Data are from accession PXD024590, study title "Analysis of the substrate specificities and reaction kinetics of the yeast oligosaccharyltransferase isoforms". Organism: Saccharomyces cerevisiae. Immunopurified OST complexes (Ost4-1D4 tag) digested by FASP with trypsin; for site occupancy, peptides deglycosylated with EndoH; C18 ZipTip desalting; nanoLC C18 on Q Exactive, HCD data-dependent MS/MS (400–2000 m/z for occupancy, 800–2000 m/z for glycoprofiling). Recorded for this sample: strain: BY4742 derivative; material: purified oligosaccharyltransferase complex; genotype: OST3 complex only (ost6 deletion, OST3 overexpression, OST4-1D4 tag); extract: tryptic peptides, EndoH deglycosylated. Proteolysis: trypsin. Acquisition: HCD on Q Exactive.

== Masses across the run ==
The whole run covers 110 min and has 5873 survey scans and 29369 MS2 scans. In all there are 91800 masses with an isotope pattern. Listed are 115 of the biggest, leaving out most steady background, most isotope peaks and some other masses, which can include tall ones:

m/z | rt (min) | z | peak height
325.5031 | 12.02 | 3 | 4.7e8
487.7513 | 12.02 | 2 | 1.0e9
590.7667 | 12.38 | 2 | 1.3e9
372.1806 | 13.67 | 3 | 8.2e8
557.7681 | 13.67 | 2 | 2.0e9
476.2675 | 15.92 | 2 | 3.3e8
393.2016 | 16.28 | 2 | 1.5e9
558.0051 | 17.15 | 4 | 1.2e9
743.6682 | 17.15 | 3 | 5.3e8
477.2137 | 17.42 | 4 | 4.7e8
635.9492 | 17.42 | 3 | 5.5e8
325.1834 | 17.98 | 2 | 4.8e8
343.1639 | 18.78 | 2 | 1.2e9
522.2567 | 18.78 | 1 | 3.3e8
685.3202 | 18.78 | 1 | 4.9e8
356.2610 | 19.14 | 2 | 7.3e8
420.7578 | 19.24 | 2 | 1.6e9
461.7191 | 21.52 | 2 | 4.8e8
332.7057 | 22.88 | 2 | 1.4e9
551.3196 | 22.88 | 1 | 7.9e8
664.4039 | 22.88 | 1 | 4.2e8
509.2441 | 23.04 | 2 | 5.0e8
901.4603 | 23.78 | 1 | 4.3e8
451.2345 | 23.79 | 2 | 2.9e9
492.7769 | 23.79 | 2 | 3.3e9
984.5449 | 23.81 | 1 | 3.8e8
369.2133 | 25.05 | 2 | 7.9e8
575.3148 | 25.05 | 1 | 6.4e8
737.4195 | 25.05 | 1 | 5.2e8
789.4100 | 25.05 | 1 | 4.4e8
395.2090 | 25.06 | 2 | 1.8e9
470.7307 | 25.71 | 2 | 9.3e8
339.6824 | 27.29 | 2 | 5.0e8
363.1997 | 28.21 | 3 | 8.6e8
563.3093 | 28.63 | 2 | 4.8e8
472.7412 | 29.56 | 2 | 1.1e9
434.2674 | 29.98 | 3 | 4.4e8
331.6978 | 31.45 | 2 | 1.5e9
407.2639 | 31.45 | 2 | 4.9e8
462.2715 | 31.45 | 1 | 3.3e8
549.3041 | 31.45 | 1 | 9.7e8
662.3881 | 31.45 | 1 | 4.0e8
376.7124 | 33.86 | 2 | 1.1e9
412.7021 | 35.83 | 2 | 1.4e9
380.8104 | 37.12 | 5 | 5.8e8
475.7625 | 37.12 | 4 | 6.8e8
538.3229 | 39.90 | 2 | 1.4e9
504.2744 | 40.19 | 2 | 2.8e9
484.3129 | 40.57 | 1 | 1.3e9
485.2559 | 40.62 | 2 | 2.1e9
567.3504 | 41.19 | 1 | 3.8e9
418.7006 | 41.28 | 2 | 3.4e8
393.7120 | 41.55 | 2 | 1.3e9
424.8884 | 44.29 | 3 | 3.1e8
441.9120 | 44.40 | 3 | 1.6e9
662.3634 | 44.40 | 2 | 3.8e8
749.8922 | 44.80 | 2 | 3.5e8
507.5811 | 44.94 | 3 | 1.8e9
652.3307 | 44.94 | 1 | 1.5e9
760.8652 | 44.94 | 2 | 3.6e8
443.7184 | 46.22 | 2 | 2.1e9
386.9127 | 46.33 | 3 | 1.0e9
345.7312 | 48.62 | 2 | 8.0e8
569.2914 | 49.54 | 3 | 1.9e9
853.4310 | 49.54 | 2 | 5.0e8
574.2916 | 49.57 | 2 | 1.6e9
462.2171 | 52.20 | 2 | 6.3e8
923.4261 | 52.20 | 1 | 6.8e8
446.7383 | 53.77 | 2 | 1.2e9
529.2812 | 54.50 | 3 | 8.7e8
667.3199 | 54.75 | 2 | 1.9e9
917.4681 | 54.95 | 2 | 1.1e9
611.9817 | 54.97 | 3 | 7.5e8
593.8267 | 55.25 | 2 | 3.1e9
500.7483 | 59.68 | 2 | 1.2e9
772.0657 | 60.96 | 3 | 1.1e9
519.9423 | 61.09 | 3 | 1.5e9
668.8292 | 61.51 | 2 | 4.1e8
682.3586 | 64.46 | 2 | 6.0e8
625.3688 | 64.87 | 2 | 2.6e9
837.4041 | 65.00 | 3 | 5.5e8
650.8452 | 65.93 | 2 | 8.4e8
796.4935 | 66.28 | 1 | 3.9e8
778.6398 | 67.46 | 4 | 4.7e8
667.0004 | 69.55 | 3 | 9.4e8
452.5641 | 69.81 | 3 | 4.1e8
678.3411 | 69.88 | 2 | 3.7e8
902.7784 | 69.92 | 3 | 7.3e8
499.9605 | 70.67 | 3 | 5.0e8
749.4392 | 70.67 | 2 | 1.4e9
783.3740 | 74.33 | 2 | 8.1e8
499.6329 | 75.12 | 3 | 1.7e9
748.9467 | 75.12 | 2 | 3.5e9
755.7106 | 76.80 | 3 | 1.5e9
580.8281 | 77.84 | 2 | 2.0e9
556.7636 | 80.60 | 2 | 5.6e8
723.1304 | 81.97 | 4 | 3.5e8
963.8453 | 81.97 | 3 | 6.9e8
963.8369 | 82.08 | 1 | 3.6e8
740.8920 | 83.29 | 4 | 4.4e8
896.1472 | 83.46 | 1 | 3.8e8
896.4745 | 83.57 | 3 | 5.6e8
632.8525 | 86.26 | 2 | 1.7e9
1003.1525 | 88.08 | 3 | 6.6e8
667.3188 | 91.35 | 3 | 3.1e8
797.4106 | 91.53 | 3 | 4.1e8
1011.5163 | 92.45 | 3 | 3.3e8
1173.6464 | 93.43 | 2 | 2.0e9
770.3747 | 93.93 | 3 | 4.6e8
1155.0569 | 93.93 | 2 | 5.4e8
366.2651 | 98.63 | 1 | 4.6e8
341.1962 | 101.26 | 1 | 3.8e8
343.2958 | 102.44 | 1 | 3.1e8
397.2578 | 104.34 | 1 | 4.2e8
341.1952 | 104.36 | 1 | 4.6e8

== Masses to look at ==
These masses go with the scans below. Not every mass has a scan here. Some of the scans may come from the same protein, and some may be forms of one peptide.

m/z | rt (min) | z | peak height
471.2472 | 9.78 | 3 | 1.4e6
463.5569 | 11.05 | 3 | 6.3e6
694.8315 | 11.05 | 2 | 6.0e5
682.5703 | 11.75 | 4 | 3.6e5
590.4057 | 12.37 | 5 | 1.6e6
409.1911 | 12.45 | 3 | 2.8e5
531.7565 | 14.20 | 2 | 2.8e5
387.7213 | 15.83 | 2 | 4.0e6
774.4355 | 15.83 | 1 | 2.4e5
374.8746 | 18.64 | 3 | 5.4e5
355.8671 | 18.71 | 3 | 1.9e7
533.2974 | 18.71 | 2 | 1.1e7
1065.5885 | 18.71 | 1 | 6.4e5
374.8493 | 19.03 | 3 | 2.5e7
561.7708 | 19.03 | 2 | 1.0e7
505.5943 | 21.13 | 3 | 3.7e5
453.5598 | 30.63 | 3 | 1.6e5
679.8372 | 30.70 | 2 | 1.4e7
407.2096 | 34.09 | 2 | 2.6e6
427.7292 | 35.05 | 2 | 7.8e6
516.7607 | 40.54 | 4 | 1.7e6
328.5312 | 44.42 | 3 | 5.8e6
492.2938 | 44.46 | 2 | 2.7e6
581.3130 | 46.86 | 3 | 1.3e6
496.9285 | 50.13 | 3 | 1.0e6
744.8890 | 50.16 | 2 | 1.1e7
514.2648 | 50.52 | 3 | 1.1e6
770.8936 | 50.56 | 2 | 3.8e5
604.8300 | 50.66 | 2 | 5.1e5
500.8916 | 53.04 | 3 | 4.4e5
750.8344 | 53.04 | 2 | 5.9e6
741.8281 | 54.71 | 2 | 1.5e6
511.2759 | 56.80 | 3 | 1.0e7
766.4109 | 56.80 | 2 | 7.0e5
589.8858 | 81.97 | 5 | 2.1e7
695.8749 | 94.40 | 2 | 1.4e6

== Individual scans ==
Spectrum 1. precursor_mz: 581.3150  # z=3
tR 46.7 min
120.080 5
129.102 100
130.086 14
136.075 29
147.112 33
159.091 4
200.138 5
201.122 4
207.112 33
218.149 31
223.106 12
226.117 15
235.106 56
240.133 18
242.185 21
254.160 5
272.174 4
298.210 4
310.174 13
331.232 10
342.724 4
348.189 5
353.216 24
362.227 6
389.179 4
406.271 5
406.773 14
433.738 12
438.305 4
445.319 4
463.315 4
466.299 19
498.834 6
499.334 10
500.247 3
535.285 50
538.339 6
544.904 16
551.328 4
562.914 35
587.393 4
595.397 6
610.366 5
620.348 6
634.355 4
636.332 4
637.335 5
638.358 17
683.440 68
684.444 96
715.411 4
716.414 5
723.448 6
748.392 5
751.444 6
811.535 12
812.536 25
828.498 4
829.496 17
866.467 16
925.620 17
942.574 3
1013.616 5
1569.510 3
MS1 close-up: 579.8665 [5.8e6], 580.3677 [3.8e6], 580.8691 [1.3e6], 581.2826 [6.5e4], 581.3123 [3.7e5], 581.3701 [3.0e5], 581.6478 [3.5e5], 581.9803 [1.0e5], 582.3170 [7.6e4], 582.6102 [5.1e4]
Likeliest peptide: PRLPSSLDQNVPQYK
Probability: 0.99
Source protein: E3 ubiquitin-protein ligase RSP5 (RSP5, P39940)
Fragment ions:
147.112  y_1+ +K
310.174  y_2+ +Y
535.285  y_4+ +PQ
634.355  y_5+ +V
748.392  y_6+ +N
254.160  b_2+ +PR
551.328  b_5+ +LPS
638.358  b_6+ +S
751.444  b_7+ +L
866.467  b_8+ +D
433.738  b_8++
129.102  y_1-H2O+
130.086  y_1-NH3+
620.348  b_6-H2O+
610.366  a_6+
723.448  a_7+
389.179  internal PQY
136.075  immonium Y

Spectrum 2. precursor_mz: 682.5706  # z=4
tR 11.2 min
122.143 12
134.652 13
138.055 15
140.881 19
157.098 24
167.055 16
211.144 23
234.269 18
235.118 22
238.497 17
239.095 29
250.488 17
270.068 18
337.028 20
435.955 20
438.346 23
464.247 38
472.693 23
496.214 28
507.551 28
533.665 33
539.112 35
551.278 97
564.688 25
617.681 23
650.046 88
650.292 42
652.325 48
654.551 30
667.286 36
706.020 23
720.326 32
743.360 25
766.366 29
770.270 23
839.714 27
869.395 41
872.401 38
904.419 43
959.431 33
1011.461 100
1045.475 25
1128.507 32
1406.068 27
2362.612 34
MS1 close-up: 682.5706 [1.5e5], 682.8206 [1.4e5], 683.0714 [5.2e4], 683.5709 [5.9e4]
Likeliest peptide: LPSSSPHSQAPSGH(+57.02)TASSSTNTSSTTR
Probability: 0.30
Source protein: E3 ubiquitin-protein ligase RSP5 (RSP5, P39940), if the peptide is right
Fragment ions:
464.247  y_4+
551.278  y_5+ +S
652.325  y_6+ +T
766.366  y_7+ +N
1128.507  y_11+
1011.461  y_20++
720.326  y_21+++ +H
839.714  y_25+++
211.144  b_2+ +LP
959.431  y_19-NH3++
904.419  b_9-NH3+

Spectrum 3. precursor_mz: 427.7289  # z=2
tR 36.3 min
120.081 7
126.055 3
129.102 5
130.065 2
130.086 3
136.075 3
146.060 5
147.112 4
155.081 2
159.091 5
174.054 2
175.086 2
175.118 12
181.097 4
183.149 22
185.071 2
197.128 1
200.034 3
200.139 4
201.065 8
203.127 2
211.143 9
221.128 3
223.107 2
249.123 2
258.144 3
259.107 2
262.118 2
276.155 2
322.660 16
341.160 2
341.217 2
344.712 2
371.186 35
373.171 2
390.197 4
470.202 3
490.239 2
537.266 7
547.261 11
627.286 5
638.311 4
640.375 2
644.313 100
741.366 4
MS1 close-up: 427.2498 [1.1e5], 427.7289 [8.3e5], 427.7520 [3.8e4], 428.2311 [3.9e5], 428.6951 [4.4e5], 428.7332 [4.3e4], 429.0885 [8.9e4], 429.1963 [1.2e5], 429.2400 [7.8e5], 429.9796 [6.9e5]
Likeliest peptide: LPPGWER
Probability: 0.99
Source protein: E3 ubiquitin-protein ligase RSP5 (RSP5, P39940)
Fragment ions:
175.118  y_1+ +R
490.239  y_3+ +WE
547.261  y_4+ +G
644.313  y_5+ +P
322.660  y_5++
741.366  y_6+ +P
371.186  y_6++
211.143  b_2+ +LP
627.286  y_5-NH3+
183.149  a_2+
155.081  internal PG
341.160  internal PGW
470.202  internal PGWE
159.091  immonium W

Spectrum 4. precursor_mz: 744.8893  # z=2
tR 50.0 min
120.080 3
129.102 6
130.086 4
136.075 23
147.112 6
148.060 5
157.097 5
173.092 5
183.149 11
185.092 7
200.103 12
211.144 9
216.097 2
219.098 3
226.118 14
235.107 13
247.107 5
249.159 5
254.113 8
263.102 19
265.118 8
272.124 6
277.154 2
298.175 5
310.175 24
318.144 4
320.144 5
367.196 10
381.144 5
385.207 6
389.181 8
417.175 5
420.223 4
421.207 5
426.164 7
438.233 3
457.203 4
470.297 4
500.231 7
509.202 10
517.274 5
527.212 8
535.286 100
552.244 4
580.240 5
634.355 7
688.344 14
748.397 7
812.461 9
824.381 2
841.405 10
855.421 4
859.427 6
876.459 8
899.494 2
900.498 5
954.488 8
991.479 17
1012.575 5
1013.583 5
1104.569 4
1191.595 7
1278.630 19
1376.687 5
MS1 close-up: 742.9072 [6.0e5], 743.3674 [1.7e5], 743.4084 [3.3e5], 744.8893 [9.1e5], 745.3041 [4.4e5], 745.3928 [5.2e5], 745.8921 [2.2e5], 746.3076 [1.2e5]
Compared with scan 1, the neutral mass is about 253.16 Da lighter. Recurring here: that scan's y_1+, y_2+, y_4+, y_5+ and y_6+. Moved by the same mass: scan 1's b_5+ to 298.175 (b_3+ here), b_6+ to 385.207 (b_4+ here).
Likeliest peptide: LPSSLDQNVPQYK
Probability: 0.99
Source protein: E3 ubiquitin-protein ligase RSP5 (RSP5, P39940)
Fragment ions:
147.112  y_1+ +K
310.175  y_2+ +Y
438.233  y_3+ +Q
535.286  y_4+ +P
634.355  y_5+ +V
748.397  y_6+ +N
876.459  y_7+ +Q
991.479  y_8+ +D
1104.569  y_9+ +L
1191.595  y_10+ +S
1278.630  y_11+ +S
688.344  y_12++ +P
211.144  b_2+ +LP
298.175  b_3+ +S
385.207  b_4+ +S
855.421  b_8+
954.488  b_9+ +V
129.102  y_1-H2O+
130.086  y_1-NH3+
420.223  y_3-H2O+
421.207  y_3-NH3+
517.274  y_4-H2O+
859.427  y_7-NH3+
367.196  b_4-H2O+
183.149  a_2+
157.097  internal PS-CO
185.092  internal PS
226.118  internal PQ
254.113  internal PSS-H2O
272.124  internal PSS
389.181  internal PQY
457.203  internal DQNV
500.231  internal PSSLD
136.075  immonium Y

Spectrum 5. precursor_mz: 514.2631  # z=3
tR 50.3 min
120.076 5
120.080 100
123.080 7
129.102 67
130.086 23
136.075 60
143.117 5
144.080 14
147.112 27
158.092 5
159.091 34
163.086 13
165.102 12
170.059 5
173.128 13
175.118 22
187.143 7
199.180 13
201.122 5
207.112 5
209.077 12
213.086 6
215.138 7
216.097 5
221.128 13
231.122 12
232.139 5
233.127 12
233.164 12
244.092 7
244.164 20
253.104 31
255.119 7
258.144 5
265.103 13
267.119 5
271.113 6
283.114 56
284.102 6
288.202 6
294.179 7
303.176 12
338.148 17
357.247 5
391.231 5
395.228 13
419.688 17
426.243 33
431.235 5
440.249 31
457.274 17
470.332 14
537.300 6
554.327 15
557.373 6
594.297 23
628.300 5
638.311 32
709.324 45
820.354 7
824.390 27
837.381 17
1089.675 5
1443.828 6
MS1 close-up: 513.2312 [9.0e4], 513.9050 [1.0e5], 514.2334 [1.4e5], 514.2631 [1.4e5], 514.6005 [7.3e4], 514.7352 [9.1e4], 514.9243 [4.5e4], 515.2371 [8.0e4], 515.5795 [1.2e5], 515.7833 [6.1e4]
Likeliest peptide: KTLNPYWNETFK
Probability: 0.99
Source protein: E3 ubiquitin-protein ligase RSP5 (RSP5, P39940)
Fragment ions:
147.112  y_1+ +K
294.179  y_2+ +F
395.228  y_3+ +T
638.311  y_5+ +NE
824.390  y_6+ +W
457.274  b_4+
554.327  b_5+ +P
129.102  y_1-H2O+
130.086  y_1-NH3+
440.249  b_4-NH3+
537.300  b_5-NH3+
120.080  immonium F
136.075  immonium Y
159.091  immonium W

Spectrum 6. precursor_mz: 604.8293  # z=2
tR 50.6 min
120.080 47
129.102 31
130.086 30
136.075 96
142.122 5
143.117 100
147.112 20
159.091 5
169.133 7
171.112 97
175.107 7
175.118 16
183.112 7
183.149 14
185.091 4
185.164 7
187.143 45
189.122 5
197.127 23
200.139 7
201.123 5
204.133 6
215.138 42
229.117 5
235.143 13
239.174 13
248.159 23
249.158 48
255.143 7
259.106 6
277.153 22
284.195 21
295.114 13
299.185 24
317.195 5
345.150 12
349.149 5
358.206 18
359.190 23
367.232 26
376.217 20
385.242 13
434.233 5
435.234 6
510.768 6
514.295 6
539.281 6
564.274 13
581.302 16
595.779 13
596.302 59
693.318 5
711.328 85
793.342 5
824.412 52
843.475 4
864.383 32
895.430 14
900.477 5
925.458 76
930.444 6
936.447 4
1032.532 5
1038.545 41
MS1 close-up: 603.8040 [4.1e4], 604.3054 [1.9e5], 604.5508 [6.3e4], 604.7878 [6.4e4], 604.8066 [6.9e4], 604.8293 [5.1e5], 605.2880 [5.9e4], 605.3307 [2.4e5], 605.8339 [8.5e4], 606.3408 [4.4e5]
Likeliest peptide: AVLTIDGYQTK
Probability: 0.99
Source protein: E3 ubiquitin-protein ligase RSP5 (RSP5, P39940)
Fragment ions:
147.112  y_1+ +K
248.159  y_2+ +T
376.217  y_3+ +Q
539.281  y_4+ +Y
596.302  y_5+ +G
711.328  y_6+ +D
824.412  y_7+ +I
925.458  y_8+ +T
1038.545  y_9+ +L
171.112  b_2+ +AV
284.195  b_3+ +L
385.242  b_4+ +T
129.102  y_1-H2O+
130.086  y_1-NH3+
358.206  y_3-H2O+
359.190  y_3-NH3+
693.318  y_6-H2O+
510.768  y_9-H2O++
367.232  b_4-H2O+
143.117  a_2+
187.143  internal LT-CO
197.127  internal LT-H2O
201.123  internal ID-CO
215.138  internal LT
229.117  internal ID
349.149  internal GYQ
136.075  immonium Y

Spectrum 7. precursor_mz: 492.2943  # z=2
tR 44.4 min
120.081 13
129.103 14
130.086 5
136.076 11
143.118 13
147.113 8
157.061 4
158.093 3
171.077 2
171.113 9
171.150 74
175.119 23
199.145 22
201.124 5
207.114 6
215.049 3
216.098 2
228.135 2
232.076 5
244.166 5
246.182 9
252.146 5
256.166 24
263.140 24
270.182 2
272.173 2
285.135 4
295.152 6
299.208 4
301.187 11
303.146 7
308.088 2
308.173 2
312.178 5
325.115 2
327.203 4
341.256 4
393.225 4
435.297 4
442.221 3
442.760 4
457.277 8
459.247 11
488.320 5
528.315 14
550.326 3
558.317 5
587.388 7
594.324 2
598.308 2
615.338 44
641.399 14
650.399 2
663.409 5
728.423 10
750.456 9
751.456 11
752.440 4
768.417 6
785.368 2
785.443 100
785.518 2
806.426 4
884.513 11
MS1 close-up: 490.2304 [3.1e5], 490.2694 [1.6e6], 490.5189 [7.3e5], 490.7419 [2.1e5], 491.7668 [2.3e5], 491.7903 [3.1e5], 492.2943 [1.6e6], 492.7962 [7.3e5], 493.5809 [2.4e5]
Likeliest peptide: VVGLGVFHR
Probability: 0.99
Source protein: E3 ubiquitin-protein ligase RSP5 (RSP5, P39940)
Fragment ions:
175.119  y_1+ +R
312.178  y_2+ +H
459.247  y_3+ +F
558.317  y_4+ +V
615.338  y_5+ +G
308.173  y_5++
728.423  y_6+ +L
785.443  y_7+ +G
393.225  y_7++
884.513  y_8+ +V
442.760  y_8++
199.145  b_2+ +VV
256.166  b_3+ +G
158.093  y_1-NH3+
295.152  y_2-NH3+
442.221  y_3-NH3+
598.308  y_5-NH3+
768.417  y_7-NH3+
171.150  a_2+
143.118  internal GL-CO
171.113  internal GL
228.135  internal GLG
270.182  internal VGL
285.135  internal FH
327.203  internal VGLG
120.081  immonium F
Another precursor seems to contribute: NTQLAGVGPK (2+), giving y_1+ 147.113, b_2+ 216.098, y_2+ 244.166, y_3+ 301.187, y_5+ 457.277, y_6+ 528.315, y_7+ 641.399

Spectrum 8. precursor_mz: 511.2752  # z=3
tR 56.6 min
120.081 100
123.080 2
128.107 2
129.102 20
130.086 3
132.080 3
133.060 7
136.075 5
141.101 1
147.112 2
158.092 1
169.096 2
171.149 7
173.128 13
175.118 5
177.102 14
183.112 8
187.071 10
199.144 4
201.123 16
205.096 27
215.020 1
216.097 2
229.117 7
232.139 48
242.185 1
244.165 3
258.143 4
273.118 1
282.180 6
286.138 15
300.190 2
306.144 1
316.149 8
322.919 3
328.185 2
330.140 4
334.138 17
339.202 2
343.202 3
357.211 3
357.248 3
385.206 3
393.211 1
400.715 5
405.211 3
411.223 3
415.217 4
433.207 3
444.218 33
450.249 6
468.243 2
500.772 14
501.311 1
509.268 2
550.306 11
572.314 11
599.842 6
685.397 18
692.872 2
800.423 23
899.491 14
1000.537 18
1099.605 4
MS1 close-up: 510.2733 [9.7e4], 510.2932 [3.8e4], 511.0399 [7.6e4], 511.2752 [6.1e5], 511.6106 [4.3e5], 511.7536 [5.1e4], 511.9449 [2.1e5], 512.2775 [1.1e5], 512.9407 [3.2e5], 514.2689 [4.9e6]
Likeliest peptide: FGEVVTVDLKPDGR
Probability: 0.99
Source protein: E3 ubiquitin-protein ligase RSP5 (RSP5, P39940)
Fragment ions:
175.118  y_1+ +R
232.139  y_2+ +G
444.218  y_4+ +PD
572.314  y_5+ +K
685.397  y_6+ +L
343.202  y_6++
800.423  y_7+ +D
400.715  y_7++
899.491  y_8+ +V
450.249  y_8++
1000.537  y_9+ +T
500.772  y_9++
1099.605  y_10+ +V
550.306  y_10++
599.842  y_11++ +V
692.872  y_13++ +GE
205.096  b_2+ +FG
334.138  b_3+ +E
433.207  b_4+ +V
158.092  y_1-NH3+
330.140  y_3-NH3+
177.102  a_2+
306.144  a_3+
405.211  a_4+
171.149  internal VV-CO
173.128  internal VT-CO
183.112  internal VT-H2O
187.071  internal GE
199.144  internal VV
201.123  internal VT
229.117  internal EV
242.185  internal LK
282.180  internal VVT-H2O
286.138  internal GEV
300.190  internal VVT
316.149  internal TVD
328.185  internal EVV
357.211  internal DLK
385.206  internal GEVV
415.217  internal VTVD
120.081  immonium F

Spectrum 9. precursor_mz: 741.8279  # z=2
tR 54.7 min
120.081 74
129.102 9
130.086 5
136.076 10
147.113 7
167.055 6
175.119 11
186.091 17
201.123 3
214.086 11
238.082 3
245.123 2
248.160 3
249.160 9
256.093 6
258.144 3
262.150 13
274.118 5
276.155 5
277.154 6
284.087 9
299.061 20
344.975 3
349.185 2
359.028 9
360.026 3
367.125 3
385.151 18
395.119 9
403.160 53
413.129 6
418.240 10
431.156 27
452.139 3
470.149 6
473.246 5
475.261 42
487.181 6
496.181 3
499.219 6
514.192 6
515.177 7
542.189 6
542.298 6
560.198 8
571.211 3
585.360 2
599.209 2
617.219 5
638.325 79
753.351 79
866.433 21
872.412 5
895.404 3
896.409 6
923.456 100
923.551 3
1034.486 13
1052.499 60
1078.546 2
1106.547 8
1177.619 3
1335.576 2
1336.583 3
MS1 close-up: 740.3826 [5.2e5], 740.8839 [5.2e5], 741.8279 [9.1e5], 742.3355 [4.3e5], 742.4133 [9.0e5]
Likeliest peptide: FD(-18.01)GEEGLDYGGVSR
Probability: 0.70
Lower-ranked matches: FDGE(-18.01)EGLDYGGVSR, probability 0.15
Source protein: E3 ubiquitin-protein ligase RSP5 (RSP5, P39940)
Fragment ions, assuming the first:
175.119  y_1+ +R
262.150  y_2+ +S
418.240  y_4+ +GV
475.261  y_5+ +G
638.325  y_6+ +Y
753.351  y_7+ +D
866.433  y_8+ +L
923.456  y_9+ +G
1052.499  y_10+ +E
1335.576  y_13+ +D(-18.01)GE
431.156  b_4+
560.198  b_5+ +E
617.219  b_6+ +G
245.123  y_2-NH3+
1034.486  y_10-H2O+
542.189  b_5-H2O+
599.209  b_6-H2O+
274.118  a_3+
403.160  a_4+
284.087  internal D(-18.01)GE
413.129  internal D(-18.01)GEE
120.081  immonium F
136.076  immonium Y
1336.583  y_13+ M+1

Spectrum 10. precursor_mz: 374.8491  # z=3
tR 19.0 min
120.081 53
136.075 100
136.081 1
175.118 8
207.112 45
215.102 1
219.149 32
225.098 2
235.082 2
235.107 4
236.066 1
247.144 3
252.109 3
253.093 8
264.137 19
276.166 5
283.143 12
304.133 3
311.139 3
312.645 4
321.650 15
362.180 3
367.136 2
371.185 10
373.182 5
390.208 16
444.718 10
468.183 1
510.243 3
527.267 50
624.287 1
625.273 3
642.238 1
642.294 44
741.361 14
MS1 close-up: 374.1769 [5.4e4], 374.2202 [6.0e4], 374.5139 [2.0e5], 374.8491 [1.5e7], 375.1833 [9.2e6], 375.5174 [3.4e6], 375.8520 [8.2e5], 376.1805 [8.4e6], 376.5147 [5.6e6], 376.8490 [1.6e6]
Likeliest peptide: AYFVDHNTR
Probability: 0.99
Source protein: E3 ubiquitin-protein ligase RSP5 (RSP5, P39940)
Fragment ions:
175.118  y_1+ +R
276.166  y_2+ +T
390.208  y_3+ +N
527.267  y_4+ +H
264.137  y_4++
642.294  y_5+ +D
321.650  y_5++
741.361  y_6+ +V
371.185  y_6++
444.718  y_7++ +F
235.107  b_2+ +AY
373.182  y_3-NH3+
510.243  y_4-NH3+
624.287  y_5-H2O+
625.273  y_5-NH3+
312.645  y_5-H2O++
362.180  y_6-H2O++
207.112  a_2+
215.102  internal VD
219.149  internal FV-CO
225.098  internal DH-CO
247.144  internal FV
252.109  internal HN
253.093  internal DH
283.143  internal YF-CO
311.139  internal YF
367.136  internal DHN
468.183  internal DHNT
120.081  immonium F
136.075  immonium Y

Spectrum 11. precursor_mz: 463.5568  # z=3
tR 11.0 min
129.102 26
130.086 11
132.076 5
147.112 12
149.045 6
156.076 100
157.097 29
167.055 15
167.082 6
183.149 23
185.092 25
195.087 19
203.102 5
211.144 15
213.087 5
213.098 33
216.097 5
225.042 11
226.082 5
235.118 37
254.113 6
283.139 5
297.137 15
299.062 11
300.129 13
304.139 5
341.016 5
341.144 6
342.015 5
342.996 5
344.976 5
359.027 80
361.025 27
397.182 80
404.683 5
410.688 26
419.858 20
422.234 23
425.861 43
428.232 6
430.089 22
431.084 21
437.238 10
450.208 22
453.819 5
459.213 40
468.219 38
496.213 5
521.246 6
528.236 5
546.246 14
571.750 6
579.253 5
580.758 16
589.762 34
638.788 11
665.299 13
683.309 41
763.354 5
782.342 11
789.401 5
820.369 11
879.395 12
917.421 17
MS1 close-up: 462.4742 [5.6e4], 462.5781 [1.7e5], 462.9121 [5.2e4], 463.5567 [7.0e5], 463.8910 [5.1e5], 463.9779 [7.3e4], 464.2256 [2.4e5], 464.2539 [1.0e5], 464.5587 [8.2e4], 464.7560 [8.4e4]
Likeliest peptide: LPSSSPHSQAPSGH
Probability: 0.99
Source protein: E3 ubiquitin-protein ligase RSP5 (RSP5, P39940)
Fragment ions:
156.076  y_1+ +H
213.098  y_2+ +G
300.129  y_3+ +S
397.182  y_4+ +P
468.219  y_5+ +A
683.309  y_7+ +SQ
820.369  y_8+ +H
410.688  y_8++
917.421  y_9+ +P
459.213  y_9++
546.246  y_11++ +SS
589.762  y_12++ +S
425.861  y_13+++ +P
211.144  b_2+ +LP
195.087  y_2-H2O+
450.208  y_5-H2O+
579.253  y_6-NH3+
665.299  y_7-H2O+
580.758  y_12-H2O++
183.149  a_2+
157.097  internal PS-CO
167.082  internal PS-H2O
185.092  internal PS
216.097  internal SQ
235.118  internal PH
521.246  internal PHSQA

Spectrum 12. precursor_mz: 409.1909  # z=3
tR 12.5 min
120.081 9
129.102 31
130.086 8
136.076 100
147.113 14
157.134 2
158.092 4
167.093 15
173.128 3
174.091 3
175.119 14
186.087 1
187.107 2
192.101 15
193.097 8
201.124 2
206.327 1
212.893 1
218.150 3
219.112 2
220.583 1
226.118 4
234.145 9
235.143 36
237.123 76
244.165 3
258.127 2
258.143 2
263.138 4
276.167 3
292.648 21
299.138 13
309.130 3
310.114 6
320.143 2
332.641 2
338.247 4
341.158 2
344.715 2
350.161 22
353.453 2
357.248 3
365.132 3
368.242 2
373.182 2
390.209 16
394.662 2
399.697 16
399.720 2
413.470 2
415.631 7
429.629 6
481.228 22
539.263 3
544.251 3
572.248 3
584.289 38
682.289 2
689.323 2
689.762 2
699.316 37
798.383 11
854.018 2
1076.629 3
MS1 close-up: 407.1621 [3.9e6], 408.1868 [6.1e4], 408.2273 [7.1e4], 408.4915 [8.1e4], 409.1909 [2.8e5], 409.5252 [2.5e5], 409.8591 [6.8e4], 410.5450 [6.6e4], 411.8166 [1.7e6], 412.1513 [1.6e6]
Likeliest peptide: TYYVDH(+57.02)NTR
Probability: 0.90
Source protein: E3 ubiquitin-protein ligase RSP5 (RSP5, P39940)
Fragment ions:
175.119  y_1+ +R
276.167  y_2+ +T
390.209  y_3+ +N
584.289  y_4+ +H(+57.02)
292.648  y_4++
699.316  y_5+ +D
350.161  y_5++
798.383  y_6+ +V
399.697  y_6++
481.228  y_7++ +Y
158.092  y_1-NH3+
373.182  y_3-NH3+
682.289  y_5-NH3+
341.158  y_5-H2O++
237.123  a_2+
235.143  internal YV-CO
263.138  internal YV
309.130  internal H(+57.02)N
310.114  internal DH(+57.02)
572.248  internal YVDH(+57.02)
136.076  immonium Y

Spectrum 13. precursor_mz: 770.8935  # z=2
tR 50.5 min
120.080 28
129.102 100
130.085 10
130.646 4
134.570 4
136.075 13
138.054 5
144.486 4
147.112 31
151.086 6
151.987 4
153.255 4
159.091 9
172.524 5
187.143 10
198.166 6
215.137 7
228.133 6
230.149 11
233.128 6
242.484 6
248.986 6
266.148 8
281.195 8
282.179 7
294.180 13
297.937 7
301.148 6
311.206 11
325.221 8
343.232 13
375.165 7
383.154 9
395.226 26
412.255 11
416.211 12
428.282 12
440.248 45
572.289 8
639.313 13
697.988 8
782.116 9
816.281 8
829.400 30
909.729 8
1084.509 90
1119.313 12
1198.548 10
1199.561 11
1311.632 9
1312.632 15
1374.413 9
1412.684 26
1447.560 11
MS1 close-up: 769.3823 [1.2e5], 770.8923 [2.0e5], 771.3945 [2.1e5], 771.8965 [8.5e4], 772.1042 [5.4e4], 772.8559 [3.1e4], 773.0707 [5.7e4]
The same neutral mass as scan 5, in a different charge state and at about the same time. Recurring here: that scan's y_1+, y_2+ and y_3+.
Likeliest peptide: KTLNPYWNETFK
Probability: 0.99
Source protein: E3 ubiquitin-protein ligase RSP5 (RSP5, P39940)
Fragment ions:
147.112  y_1+ +K
294.180  y_2+ +F
395.226  y_3+ +T
1084.509  y_8+
1198.548  y_9+ +N
1311.632  y_10+ +L
1412.684  y_11+ +T
230.149  b_2+ +KT
343.232  b_3+ +L
129.102  y_1-H2O+
130.085  y_1-NH3+
325.221  b_3-H2O+
440.248  b_4-NH3+
187.143  internal TL-CO
215.137  internal TL
228.133  internal LN
375.165  internal NPY
120.080  immonium F
136.075  immonium Y
159.091  immonium W
1199.561  y_9+ M+1
1312.632  y_10+ M+1

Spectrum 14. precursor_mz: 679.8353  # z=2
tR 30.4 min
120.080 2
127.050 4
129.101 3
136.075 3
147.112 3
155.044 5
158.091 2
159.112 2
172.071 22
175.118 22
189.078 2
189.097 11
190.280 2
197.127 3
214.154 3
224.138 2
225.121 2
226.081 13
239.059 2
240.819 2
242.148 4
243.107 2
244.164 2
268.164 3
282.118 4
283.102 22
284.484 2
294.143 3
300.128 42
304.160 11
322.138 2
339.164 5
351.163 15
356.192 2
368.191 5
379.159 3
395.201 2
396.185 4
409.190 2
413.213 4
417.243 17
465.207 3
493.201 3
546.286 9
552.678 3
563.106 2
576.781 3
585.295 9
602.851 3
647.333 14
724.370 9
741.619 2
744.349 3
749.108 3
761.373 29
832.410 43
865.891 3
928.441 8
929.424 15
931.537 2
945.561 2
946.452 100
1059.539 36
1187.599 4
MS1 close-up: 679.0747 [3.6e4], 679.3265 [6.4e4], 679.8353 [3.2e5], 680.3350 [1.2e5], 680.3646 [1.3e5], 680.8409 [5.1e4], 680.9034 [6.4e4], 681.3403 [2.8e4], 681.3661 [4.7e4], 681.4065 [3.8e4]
Likeliest peptide: GNQLNANTELER
Probability: 0.99
Source protein: E3 ubiquitin-protein ligase RSP5 (RSP5, P39940)
Fragment ions:
175.118  y_1+ +R
304.160  y_2+ +E
417.243  y_3+ +L
546.286  y_4+ +E
647.333  y_5+ +T
761.373  y_6+ +N
832.410  y_7+ +A
946.452  y_8+ +N
1059.539  y_9+ +L
1187.599  y_10+ +Q
172.071  b_2+ +GN
300.128  b_3+ +Q
413.213  b_4+ +L
158.091  y_1-NH3+
744.349  y_6-NH3+
928.441  y_8-H2O+
929.424  y_8-NH3+
585.295  y_10-H2O++
155.044  b_2-NH3+
282.118  b_3-H2O+
283.102  b_3-NH3+
395.201  b_4-H2O+
396.185  b_4-NH3+
214.154  internal QL-CO
242.148  internal QL
243.107  internal NQ
356.192  internal NQL

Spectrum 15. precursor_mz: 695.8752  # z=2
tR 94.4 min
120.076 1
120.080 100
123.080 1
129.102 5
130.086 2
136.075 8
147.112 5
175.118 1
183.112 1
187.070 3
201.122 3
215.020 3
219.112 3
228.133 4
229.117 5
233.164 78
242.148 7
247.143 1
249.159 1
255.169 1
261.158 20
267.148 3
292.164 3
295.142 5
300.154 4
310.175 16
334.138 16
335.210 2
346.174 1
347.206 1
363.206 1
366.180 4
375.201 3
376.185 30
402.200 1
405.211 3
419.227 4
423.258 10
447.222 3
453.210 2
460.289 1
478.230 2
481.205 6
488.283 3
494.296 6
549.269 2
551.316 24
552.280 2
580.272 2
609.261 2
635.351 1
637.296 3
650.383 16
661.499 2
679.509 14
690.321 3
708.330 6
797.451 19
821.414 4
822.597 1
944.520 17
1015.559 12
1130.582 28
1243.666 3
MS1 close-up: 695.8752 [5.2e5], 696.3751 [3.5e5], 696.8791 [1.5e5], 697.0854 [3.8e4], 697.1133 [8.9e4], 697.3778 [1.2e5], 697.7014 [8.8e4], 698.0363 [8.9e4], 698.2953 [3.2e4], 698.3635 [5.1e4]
Likeliest peptide: FLDAFFVGALYK
Probability: 0.99
Source protein: E3 ubiquitin-protein ligase RSP5 (RSP5, P39940)
Fragment ions:
147.112  y_1+ +K
310.175  y_2+ +Y
423.258  y_3+ +L
494.296  y_4+ +A
551.316  y_5+ +G
650.383  y_6+ +V
797.451  y_7+ +F
944.520  y_8+ +F
1015.559  y_9+ +A
1130.582  y_10+ +D
1243.666  y_11+ +L
261.158  b_2+ +FL
376.185  b_3+ +D
447.222  b_4+ +A
129.102  y_1-H2O+
130.086  y_1-NH3+
292.164  y_2-H2O+
233.164  a_2+
419.227  a_4+
187.070  internal DA
201.122  internal LD-CO
219.112  internal AF
228.133  internal VGA
229.117  internal LD
242.148  internal GAL
247.143  internal FV
267.148  internal FF-CO
295.142  internal FF
300.154  internal LDA
334.138  internal DAF
366.180  internal AFF
375.201  internal FVGA
405.211  internal GALY
481.205  internal DAFF
120.080  immonium F
136.075  immonium Y

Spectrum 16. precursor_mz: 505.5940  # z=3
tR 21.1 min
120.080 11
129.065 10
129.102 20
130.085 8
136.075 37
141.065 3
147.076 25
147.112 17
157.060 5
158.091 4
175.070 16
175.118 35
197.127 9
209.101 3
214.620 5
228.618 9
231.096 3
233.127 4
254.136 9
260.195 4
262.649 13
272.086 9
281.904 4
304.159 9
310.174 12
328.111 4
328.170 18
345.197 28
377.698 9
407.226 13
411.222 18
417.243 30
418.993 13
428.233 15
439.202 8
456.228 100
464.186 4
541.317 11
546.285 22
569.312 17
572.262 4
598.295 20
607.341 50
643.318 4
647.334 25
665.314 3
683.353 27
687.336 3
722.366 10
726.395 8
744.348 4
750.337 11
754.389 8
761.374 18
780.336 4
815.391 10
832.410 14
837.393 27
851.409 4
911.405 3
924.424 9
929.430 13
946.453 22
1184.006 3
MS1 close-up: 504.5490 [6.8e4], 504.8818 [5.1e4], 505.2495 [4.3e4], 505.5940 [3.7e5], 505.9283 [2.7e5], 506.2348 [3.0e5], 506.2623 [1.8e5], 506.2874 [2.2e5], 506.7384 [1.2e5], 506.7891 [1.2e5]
Relative to scan 14, the neutral mass is about 156.10 Da heavier. Recurring here: scan 14's y_1+, y_2+, y_3+, y_4+, y_5+, y_6+, y_7+ and y_8+. Shifted by that mass: that scan's b_2+ to 328.170 (b_3+ here), b_3+ to 456.228 (b_4+ here), b_4+ to 569.312 (b_5+ here).
Likeliest peptide: RGNQLNANTELER
Probability: 0.99
Source protein: E3 ubiquitin-protein ligase RSP5 (RSP5, P39940)
Fragment ions:
175.118  y_1+ +R
304.159  y_2+ +E
417.243  y_3+ +L
546.285  y_4+ +E
647.334  y_5+ +T
761.374  y_6+ +N
832.410  y_7+ +A
946.453  y_8+ +N
328.170  b_3+ +RGN
456.228  b_4+ +Q
228.618  b_4++
569.312  b_5+ +L
683.353  b_6+ +N
754.389  b_7+ +A
377.698  b_7++
158.091  y_1-NH3+
744.348  y_6-NH3+
815.391  y_7-NH3+
929.430  y_8-NH3+
439.202  b_4-NH3+
851.409  b_8-NH3+
428.233  a_4+
541.317  a_5+
726.395  a_7+
231.096  internal TE

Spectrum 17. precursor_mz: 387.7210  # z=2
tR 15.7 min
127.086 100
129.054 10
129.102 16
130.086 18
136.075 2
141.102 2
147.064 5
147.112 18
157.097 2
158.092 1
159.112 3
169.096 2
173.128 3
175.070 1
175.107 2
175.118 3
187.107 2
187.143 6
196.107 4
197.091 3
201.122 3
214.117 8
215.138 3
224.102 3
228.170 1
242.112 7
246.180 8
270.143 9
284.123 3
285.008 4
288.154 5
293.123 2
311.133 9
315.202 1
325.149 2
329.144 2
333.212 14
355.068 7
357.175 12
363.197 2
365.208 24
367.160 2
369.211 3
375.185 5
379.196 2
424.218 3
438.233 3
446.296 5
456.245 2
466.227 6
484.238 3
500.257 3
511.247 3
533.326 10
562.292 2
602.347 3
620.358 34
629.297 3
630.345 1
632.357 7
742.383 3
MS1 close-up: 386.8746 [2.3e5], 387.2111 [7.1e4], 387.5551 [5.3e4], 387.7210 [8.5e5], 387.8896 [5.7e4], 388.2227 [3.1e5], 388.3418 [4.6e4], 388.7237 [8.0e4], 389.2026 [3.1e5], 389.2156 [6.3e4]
Likeliest peptide: (+57.02)-PSSISVK
Probability: 0.85
Source protein: E3 ubiquitin-protein ligase RSP5 (RSP5, P39940)
Fragment ions:
147.112  y_1+ +K
246.180  y_2+ +V
333.212  y_3+ +S
446.296  y_4+ +I
533.326  y_5+ +S
620.358  y_6+ +S
242.112  b_2+ +(+57.02)-PS
329.144  b_3+ +S
129.102  y_1-H2O+
130.086  y_1-NH3+
228.170  y_2-H2O+
315.202  y_3-H2O+
215.138  y_4-NH3++
602.347  y_6-H2O+
224.102  b_2-H2O+
311.133  b_3-H2O+
424.218  b_4-H2O+
511.247  b_5-H2O+
127.086  a_1+
214.117  a_2+
159.112  internal SV-CO
169.096  internal SV-H2O
173.128  internal SI-CO
175.070  internal SS
187.107  internal SV
201.122  internal SI
270.143  internal SSI-H2O
288.154  internal SSI
375.185  internal SSIS

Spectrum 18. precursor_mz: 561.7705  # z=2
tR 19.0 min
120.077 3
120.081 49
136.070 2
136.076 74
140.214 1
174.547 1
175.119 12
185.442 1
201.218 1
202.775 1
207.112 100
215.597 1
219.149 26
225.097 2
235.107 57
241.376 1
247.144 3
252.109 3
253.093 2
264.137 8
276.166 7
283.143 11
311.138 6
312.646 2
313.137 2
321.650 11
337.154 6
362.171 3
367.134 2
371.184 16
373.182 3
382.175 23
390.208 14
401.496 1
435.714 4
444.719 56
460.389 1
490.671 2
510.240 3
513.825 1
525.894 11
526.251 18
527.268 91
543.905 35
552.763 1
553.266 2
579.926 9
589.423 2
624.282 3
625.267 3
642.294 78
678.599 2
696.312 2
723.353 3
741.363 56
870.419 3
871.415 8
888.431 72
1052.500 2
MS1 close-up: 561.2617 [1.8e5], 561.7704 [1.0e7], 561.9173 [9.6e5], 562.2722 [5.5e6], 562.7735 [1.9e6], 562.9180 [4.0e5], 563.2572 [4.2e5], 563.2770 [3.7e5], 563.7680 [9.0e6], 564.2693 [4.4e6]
Same neutral mass as scan 10, at another charge and at about the same time. The peaks in common include that scan's y_3+, y_4+, y_4++, y_5+, y_5++, y_6+, y_6++ and y_7++.
Likeliest peptide: AYFVDHNTR
Probability: 0.99
Source protein: E3 ubiquitin-protein ligase RSP5 (RSP5, P39940)
Fragment ions:
175.119  y_1+ +R
276.166  y_2+ +T
390.208  y_3+ +N
527.268  y_4+ +H
264.137  y_4++
642.294  y_5+ +D
321.650  y_5++
741.363  y_6+ +V
371.184  y_6++
888.431  y_7+ +F
444.719  y_7++
526.251  y_8++ +Y
235.107  b_2+ +AY
382.175  b_3+ +F
373.182  y_3-NH3+
510.240  y_4-NH3+
624.282  y_5-H2O+
625.267  y_5-NH3+
312.646  y_5-H2O++
313.137  y_5-NH3++
723.353  y_6-H2O+
870.419  y_7-H2O+
435.714  y_7-H2O++
207.112  a_2+
552.763  precursor-H2O++
219.149  internal FV-CO
225.097  internal DH-CO
247.144  internal FV
252.109  internal HN
253.093  internal DH
283.143  internal YF-CO
311.138  internal YF
362.171  internal FVD
367.134  internal DHN
120.081  immonium F
136.076  immonium Y
553.266  precursor-H2O++ M+1

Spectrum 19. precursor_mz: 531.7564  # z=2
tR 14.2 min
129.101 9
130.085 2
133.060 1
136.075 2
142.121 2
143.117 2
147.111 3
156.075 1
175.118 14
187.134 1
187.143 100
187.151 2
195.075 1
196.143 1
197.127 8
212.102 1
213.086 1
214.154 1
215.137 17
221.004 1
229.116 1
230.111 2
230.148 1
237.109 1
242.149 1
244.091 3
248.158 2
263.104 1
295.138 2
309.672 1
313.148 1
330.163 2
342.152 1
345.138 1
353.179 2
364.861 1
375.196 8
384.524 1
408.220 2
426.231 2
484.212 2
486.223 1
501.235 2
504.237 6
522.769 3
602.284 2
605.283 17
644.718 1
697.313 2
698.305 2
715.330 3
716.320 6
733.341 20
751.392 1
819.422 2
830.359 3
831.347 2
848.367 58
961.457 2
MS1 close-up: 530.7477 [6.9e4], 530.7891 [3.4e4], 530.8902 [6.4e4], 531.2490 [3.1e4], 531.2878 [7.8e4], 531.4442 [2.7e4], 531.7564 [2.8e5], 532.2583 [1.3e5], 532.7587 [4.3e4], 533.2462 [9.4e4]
Likeliest peptide: TLDQTEAER
Probability: 0.99
Source protein: E3 ubiquitin-protein ligase RSP5 (RSP5, P39940)
Fragment ions:
175.118  y_1+ +R
375.196  y_3+ +AE
504.237  y_4+ +E
605.283  y_5+ +T
733.341  y_6+ +Q
848.367  y_7+ +D
961.457  y_8+ +L
215.137  b_2+ +TL
330.163  b_3+ +D
486.223  y_4-H2O+
715.330  y_6-H2O+
716.320  y_6-NH3+
830.359  y_7-H2O+
831.347  y_7-NH3+
197.127  b_2-H2O+
187.143  a_2+
212.102  internal QT-H2O
229.116  internal LD
230.111  internal QT
244.091  internal DQ
345.138  internal DQT

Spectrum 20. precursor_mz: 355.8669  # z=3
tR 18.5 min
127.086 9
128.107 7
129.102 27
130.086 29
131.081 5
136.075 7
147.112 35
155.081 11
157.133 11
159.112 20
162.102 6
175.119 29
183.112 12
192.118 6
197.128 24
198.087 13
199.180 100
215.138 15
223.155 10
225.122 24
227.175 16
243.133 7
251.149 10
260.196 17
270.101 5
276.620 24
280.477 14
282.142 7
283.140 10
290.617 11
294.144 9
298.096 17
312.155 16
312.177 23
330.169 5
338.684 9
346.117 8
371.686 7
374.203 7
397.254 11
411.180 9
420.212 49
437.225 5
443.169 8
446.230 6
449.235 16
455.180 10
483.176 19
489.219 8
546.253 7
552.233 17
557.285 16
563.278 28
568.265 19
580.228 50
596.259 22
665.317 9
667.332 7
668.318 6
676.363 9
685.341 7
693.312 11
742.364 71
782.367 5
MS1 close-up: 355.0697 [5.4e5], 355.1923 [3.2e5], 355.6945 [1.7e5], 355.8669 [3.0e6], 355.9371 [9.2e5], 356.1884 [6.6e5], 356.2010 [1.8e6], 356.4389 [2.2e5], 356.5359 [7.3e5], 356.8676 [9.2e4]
Likeliest peptide: ILPGQC(+57.02)HIK
Probability: 0.99
Source protein: E3 ubiquitin-protein ligase RSP5 (RSP5, P39940)
Fragment ions:
147.112  y_1+ +K
260.196  y_2+ +I
397.254  y_3+ +H
557.285  y_4+ +C(+57.02)
685.341  y_5+ +Q
742.364  y_6+ +G
371.686  y_6++
420.212  y_7++ +P
280.477  y_7+++
227.175  b_2+ +IL
129.102  y_1-H2O+
130.086  y_1-NH3+
668.318  y_5-NH3+
199.180  a_2+
283.140  internal PGQ
346.117  internal GQC(+57.02)
411.180  internal C(+57.02)HI
443.169  internal PGQC(+57.02)
483.176  internal GQC(+57.02)H
580.228  internal PGQC(+57.02)H
693.312  internal PGQC(+57.02)HI

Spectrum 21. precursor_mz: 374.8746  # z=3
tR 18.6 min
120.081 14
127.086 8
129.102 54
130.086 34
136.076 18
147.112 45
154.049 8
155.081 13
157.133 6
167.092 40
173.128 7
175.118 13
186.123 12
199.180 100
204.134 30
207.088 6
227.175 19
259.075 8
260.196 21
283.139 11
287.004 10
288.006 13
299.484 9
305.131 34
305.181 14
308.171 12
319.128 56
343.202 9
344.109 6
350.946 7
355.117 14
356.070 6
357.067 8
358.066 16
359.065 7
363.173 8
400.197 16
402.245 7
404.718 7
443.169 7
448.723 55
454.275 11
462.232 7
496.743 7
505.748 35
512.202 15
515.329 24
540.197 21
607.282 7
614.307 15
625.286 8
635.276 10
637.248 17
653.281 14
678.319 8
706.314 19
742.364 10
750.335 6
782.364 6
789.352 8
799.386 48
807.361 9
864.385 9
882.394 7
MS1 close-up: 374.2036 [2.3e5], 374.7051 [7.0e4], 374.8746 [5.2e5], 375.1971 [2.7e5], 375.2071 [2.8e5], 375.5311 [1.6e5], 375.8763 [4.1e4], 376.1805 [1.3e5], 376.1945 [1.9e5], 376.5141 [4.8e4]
Relative to scan 20, this peptide measures about 57.02 Da heavier. The peaks in common include scan 20's b_2+, y_1+ and y_2+. Moved by the same mass, divided by the ion's charge: that scan's y_3+ to 454.275, y_4+ to 614.307, y_5+ to 742.364, y_6+ to 799.386, y_6++ to 400.197.
Likeliest peptide: ILPGQC(+57.02)H(+57.02)IK
Probability: 0.90
Source protein: E3 ubiquitin-protein ligase RSP5 (RSP5, P39940)
Fragment ions:
147.112  y_1+ +K
260.196  y_2+ +I
454.275  y_3+ +H(+57.02)
614.307  y_4+ +C(+57.02)
742.364  y_5+ +Q
799.386  y_6+ +G
400.197  y_6++
448.723  y_7++ +P
299.484  y_7+++
227.175  b_2+ +IL
129.102  y_1-H2O+
130.086  y_1-NH3+
363.173  y_5-NH3++
782.364  y_6-NH3+
199.180  a_2+
283.139  internal PGQ
443.169  internal PGQC(+57.02)
540.197  internal GQC(+57.02)H(+57.02)
637.248  internal PGQC(+57.02)H(+57.02)
750.335  internal PGQC(+57.02)H(+57.02)I

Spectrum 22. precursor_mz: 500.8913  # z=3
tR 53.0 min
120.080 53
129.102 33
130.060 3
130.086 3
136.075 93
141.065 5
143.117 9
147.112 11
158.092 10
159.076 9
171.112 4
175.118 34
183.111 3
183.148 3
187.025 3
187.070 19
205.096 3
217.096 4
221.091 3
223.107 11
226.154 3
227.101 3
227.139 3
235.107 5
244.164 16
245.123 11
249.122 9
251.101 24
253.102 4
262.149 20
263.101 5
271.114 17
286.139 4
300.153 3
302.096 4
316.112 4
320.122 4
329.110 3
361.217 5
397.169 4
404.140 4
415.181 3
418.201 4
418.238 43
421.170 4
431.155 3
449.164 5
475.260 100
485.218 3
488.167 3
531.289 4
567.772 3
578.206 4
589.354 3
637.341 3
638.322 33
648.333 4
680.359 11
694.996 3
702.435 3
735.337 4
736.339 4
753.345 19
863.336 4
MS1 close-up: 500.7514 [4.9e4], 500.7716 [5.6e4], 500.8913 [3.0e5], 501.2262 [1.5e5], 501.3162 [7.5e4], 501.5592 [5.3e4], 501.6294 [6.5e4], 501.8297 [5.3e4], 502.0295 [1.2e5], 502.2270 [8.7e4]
Likeliest peptide: FDGEEGLDYGGVSR
Probability: 0.99
Source protein: E3 ubiquitin-protein ligase RSP5 (RSP5, P39940)
Fragment ions:
175.118  y_1+ +R
262.149  y_2+ +S
361.217  y_3+ +V
418.238  y_4+ +G
475.260  y_5+ +G
638.322  y_6+ +Y
753.345  y_7+ +D
263.101  b_2+ +FD
320.122  b_3+ +G
449.164  b_4+ +E
578.206  b_5+ +E
863.336  b_8+ +GLD
158.092  y_1-NH3+
245.123  y_2-NH3+
735.337  y_7-H2O+
431.155  b_4-H2O+
235.107  a_2+
421.170  a_4+
143.117  internal GL-CO
159.076  internal GE-CO
171.112  internal GL
187.070  internal GE
221.091  internal YG
286.139  internal GLD
300.153  internal EGL
302.096  internal DGE
316.112  internal GEE
415.181  internal EGLD
120.080  immonium F
136.075  immonium Y

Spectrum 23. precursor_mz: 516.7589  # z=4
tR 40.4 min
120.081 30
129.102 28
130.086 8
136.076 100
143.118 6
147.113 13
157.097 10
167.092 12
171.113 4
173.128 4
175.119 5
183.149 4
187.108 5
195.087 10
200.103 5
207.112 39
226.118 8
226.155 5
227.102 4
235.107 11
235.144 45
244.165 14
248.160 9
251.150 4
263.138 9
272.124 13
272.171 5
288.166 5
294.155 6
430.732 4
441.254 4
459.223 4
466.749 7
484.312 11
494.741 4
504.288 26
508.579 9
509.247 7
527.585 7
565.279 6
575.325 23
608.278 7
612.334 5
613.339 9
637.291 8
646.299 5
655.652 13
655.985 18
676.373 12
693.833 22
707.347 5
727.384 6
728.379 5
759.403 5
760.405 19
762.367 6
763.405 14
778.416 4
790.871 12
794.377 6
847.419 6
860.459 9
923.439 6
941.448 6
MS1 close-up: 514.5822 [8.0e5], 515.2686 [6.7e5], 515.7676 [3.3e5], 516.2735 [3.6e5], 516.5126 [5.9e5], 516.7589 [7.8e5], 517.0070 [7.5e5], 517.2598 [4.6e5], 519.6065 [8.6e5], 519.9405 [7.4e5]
Likeliest peptide: VGDVLGHLD(-18.01)EDTATSSGRPR
Probability: 0.45
Lower-ranked matches: VGDVLGHLDED(-18.01)TATSSGRPR, probability 0.35; VGDVLGHLDE(-18.01)DTATSSGRPR, probability 0.10
Source protein: E3 ubiquitin-protein ligase RSP5 (RSP5, P39940)
Fragment ions, assuming the first:
175.119  y_1+ +R
272.171  y_2+ +P
760.405  y_7+
466.749  y_9++ +TA
637.291  y_12++ +D(-18.01)ED
693.833  y_13++ +L
762.367  y_14++ +H
508.579  y_14+++
790.871  y_15++ +G
527.585  y_15+++
847.419  y_16++ +L
565.279  y_16+++
655.652  y_19+++ +GDV
157.097  b_2+ +VG
272.124  b_3+ +D
129.102  a_2+
655.985  y_19+++ M+1

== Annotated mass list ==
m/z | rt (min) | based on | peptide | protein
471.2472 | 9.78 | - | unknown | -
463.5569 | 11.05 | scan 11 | LPSSSPHSQAPSGH | RSP5
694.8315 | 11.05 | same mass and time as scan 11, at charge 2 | LPSSSPHSQAPSGH | RSP5
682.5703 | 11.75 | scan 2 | LPSSSPHSQAPSGH(+57.02)TASSSTNTSSTTR (only a guess) | RSP5, if the peptide is right
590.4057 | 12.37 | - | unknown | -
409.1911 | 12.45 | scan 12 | TYYVDH(+57.02)NTR | RSP5
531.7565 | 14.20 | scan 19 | TLDQTEAER | RSP5
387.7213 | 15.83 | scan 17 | (+57.02)-PSSISVK | RSP5
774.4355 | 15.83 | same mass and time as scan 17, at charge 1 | (+57.02)-PSSISVK | RSP5
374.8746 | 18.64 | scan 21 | ILPGQC(+57.02)H(+57.02)IK | RSP5
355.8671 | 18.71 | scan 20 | ILPGQC(+57.02)HIK | RSP5
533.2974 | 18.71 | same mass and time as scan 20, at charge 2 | ILPGQC(+57.02)HIK | RSP5
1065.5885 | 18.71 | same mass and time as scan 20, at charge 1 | ILPGQC(+57.02)HIK | RSP5
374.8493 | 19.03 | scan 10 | AYFVDHNTR | RSP5
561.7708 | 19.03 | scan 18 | AYFVDHNTR | RSP5
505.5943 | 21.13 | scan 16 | RGNQLNANTELER | RSP5
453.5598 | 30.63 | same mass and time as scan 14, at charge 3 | GNQLNANTELER | RSP5
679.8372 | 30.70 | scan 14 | GNQLNANTELER | RSP5
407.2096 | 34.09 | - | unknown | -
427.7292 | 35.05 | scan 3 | LPPGWER | RSP5
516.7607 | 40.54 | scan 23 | VGDVLGHLD(-18.01)EDTATSSGRPR (site uncertain) | RSP5
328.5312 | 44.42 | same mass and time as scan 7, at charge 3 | VVGLGVFHR | RSP5
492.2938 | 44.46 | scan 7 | VVGLGVFHR | RSP5
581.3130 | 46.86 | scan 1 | PRLPSSLDQNVPQYK | RSP5
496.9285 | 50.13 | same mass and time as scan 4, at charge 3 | LPSSLDQNVPQYK | RSP5
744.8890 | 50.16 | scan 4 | LPSSLDQNVPQYK | RSP5
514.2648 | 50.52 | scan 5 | KTLNPYWNETFK | RSP5
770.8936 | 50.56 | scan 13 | KTLNPYWNETFK | RSP5
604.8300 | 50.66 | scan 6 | AVLTIDGYQTK | RSP5
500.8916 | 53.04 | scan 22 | FDGEEGLDYGGVSR | RSP5
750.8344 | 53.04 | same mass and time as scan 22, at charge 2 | FDGEEGLDYGGVSR | RSP5
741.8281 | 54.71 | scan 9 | FD(-18.01)GEEGLDYGGVSR (site uncertain) | RSP5
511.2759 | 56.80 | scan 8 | FGEVVTVDLKPDGR | RSP5
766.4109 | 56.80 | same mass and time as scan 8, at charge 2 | FGEVVTVDLKPDGR | RSP5
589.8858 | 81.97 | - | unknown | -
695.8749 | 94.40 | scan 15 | FLDAFFVGALYK | RSP5

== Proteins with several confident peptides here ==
- Scans 1, 3, 4, 5, 6, 7, 8, 9, 10, 11, 12, 13, 14, 15, 16, 17, 18, 19, 20, 21, 22 and 23: 18 peptides of E3 ubiquitin-protein ligase RSP5 (RSP5, P39940). These scans cover residues 2-8, 28-38, 45-56, 91-110, 138-151, 231-237, 245-253, 261-281, 347-355, 418-432, 450-458, 488-501, 551-559, 561-572 and 618-631 of its 809 residues. Scan 2 may belong here too.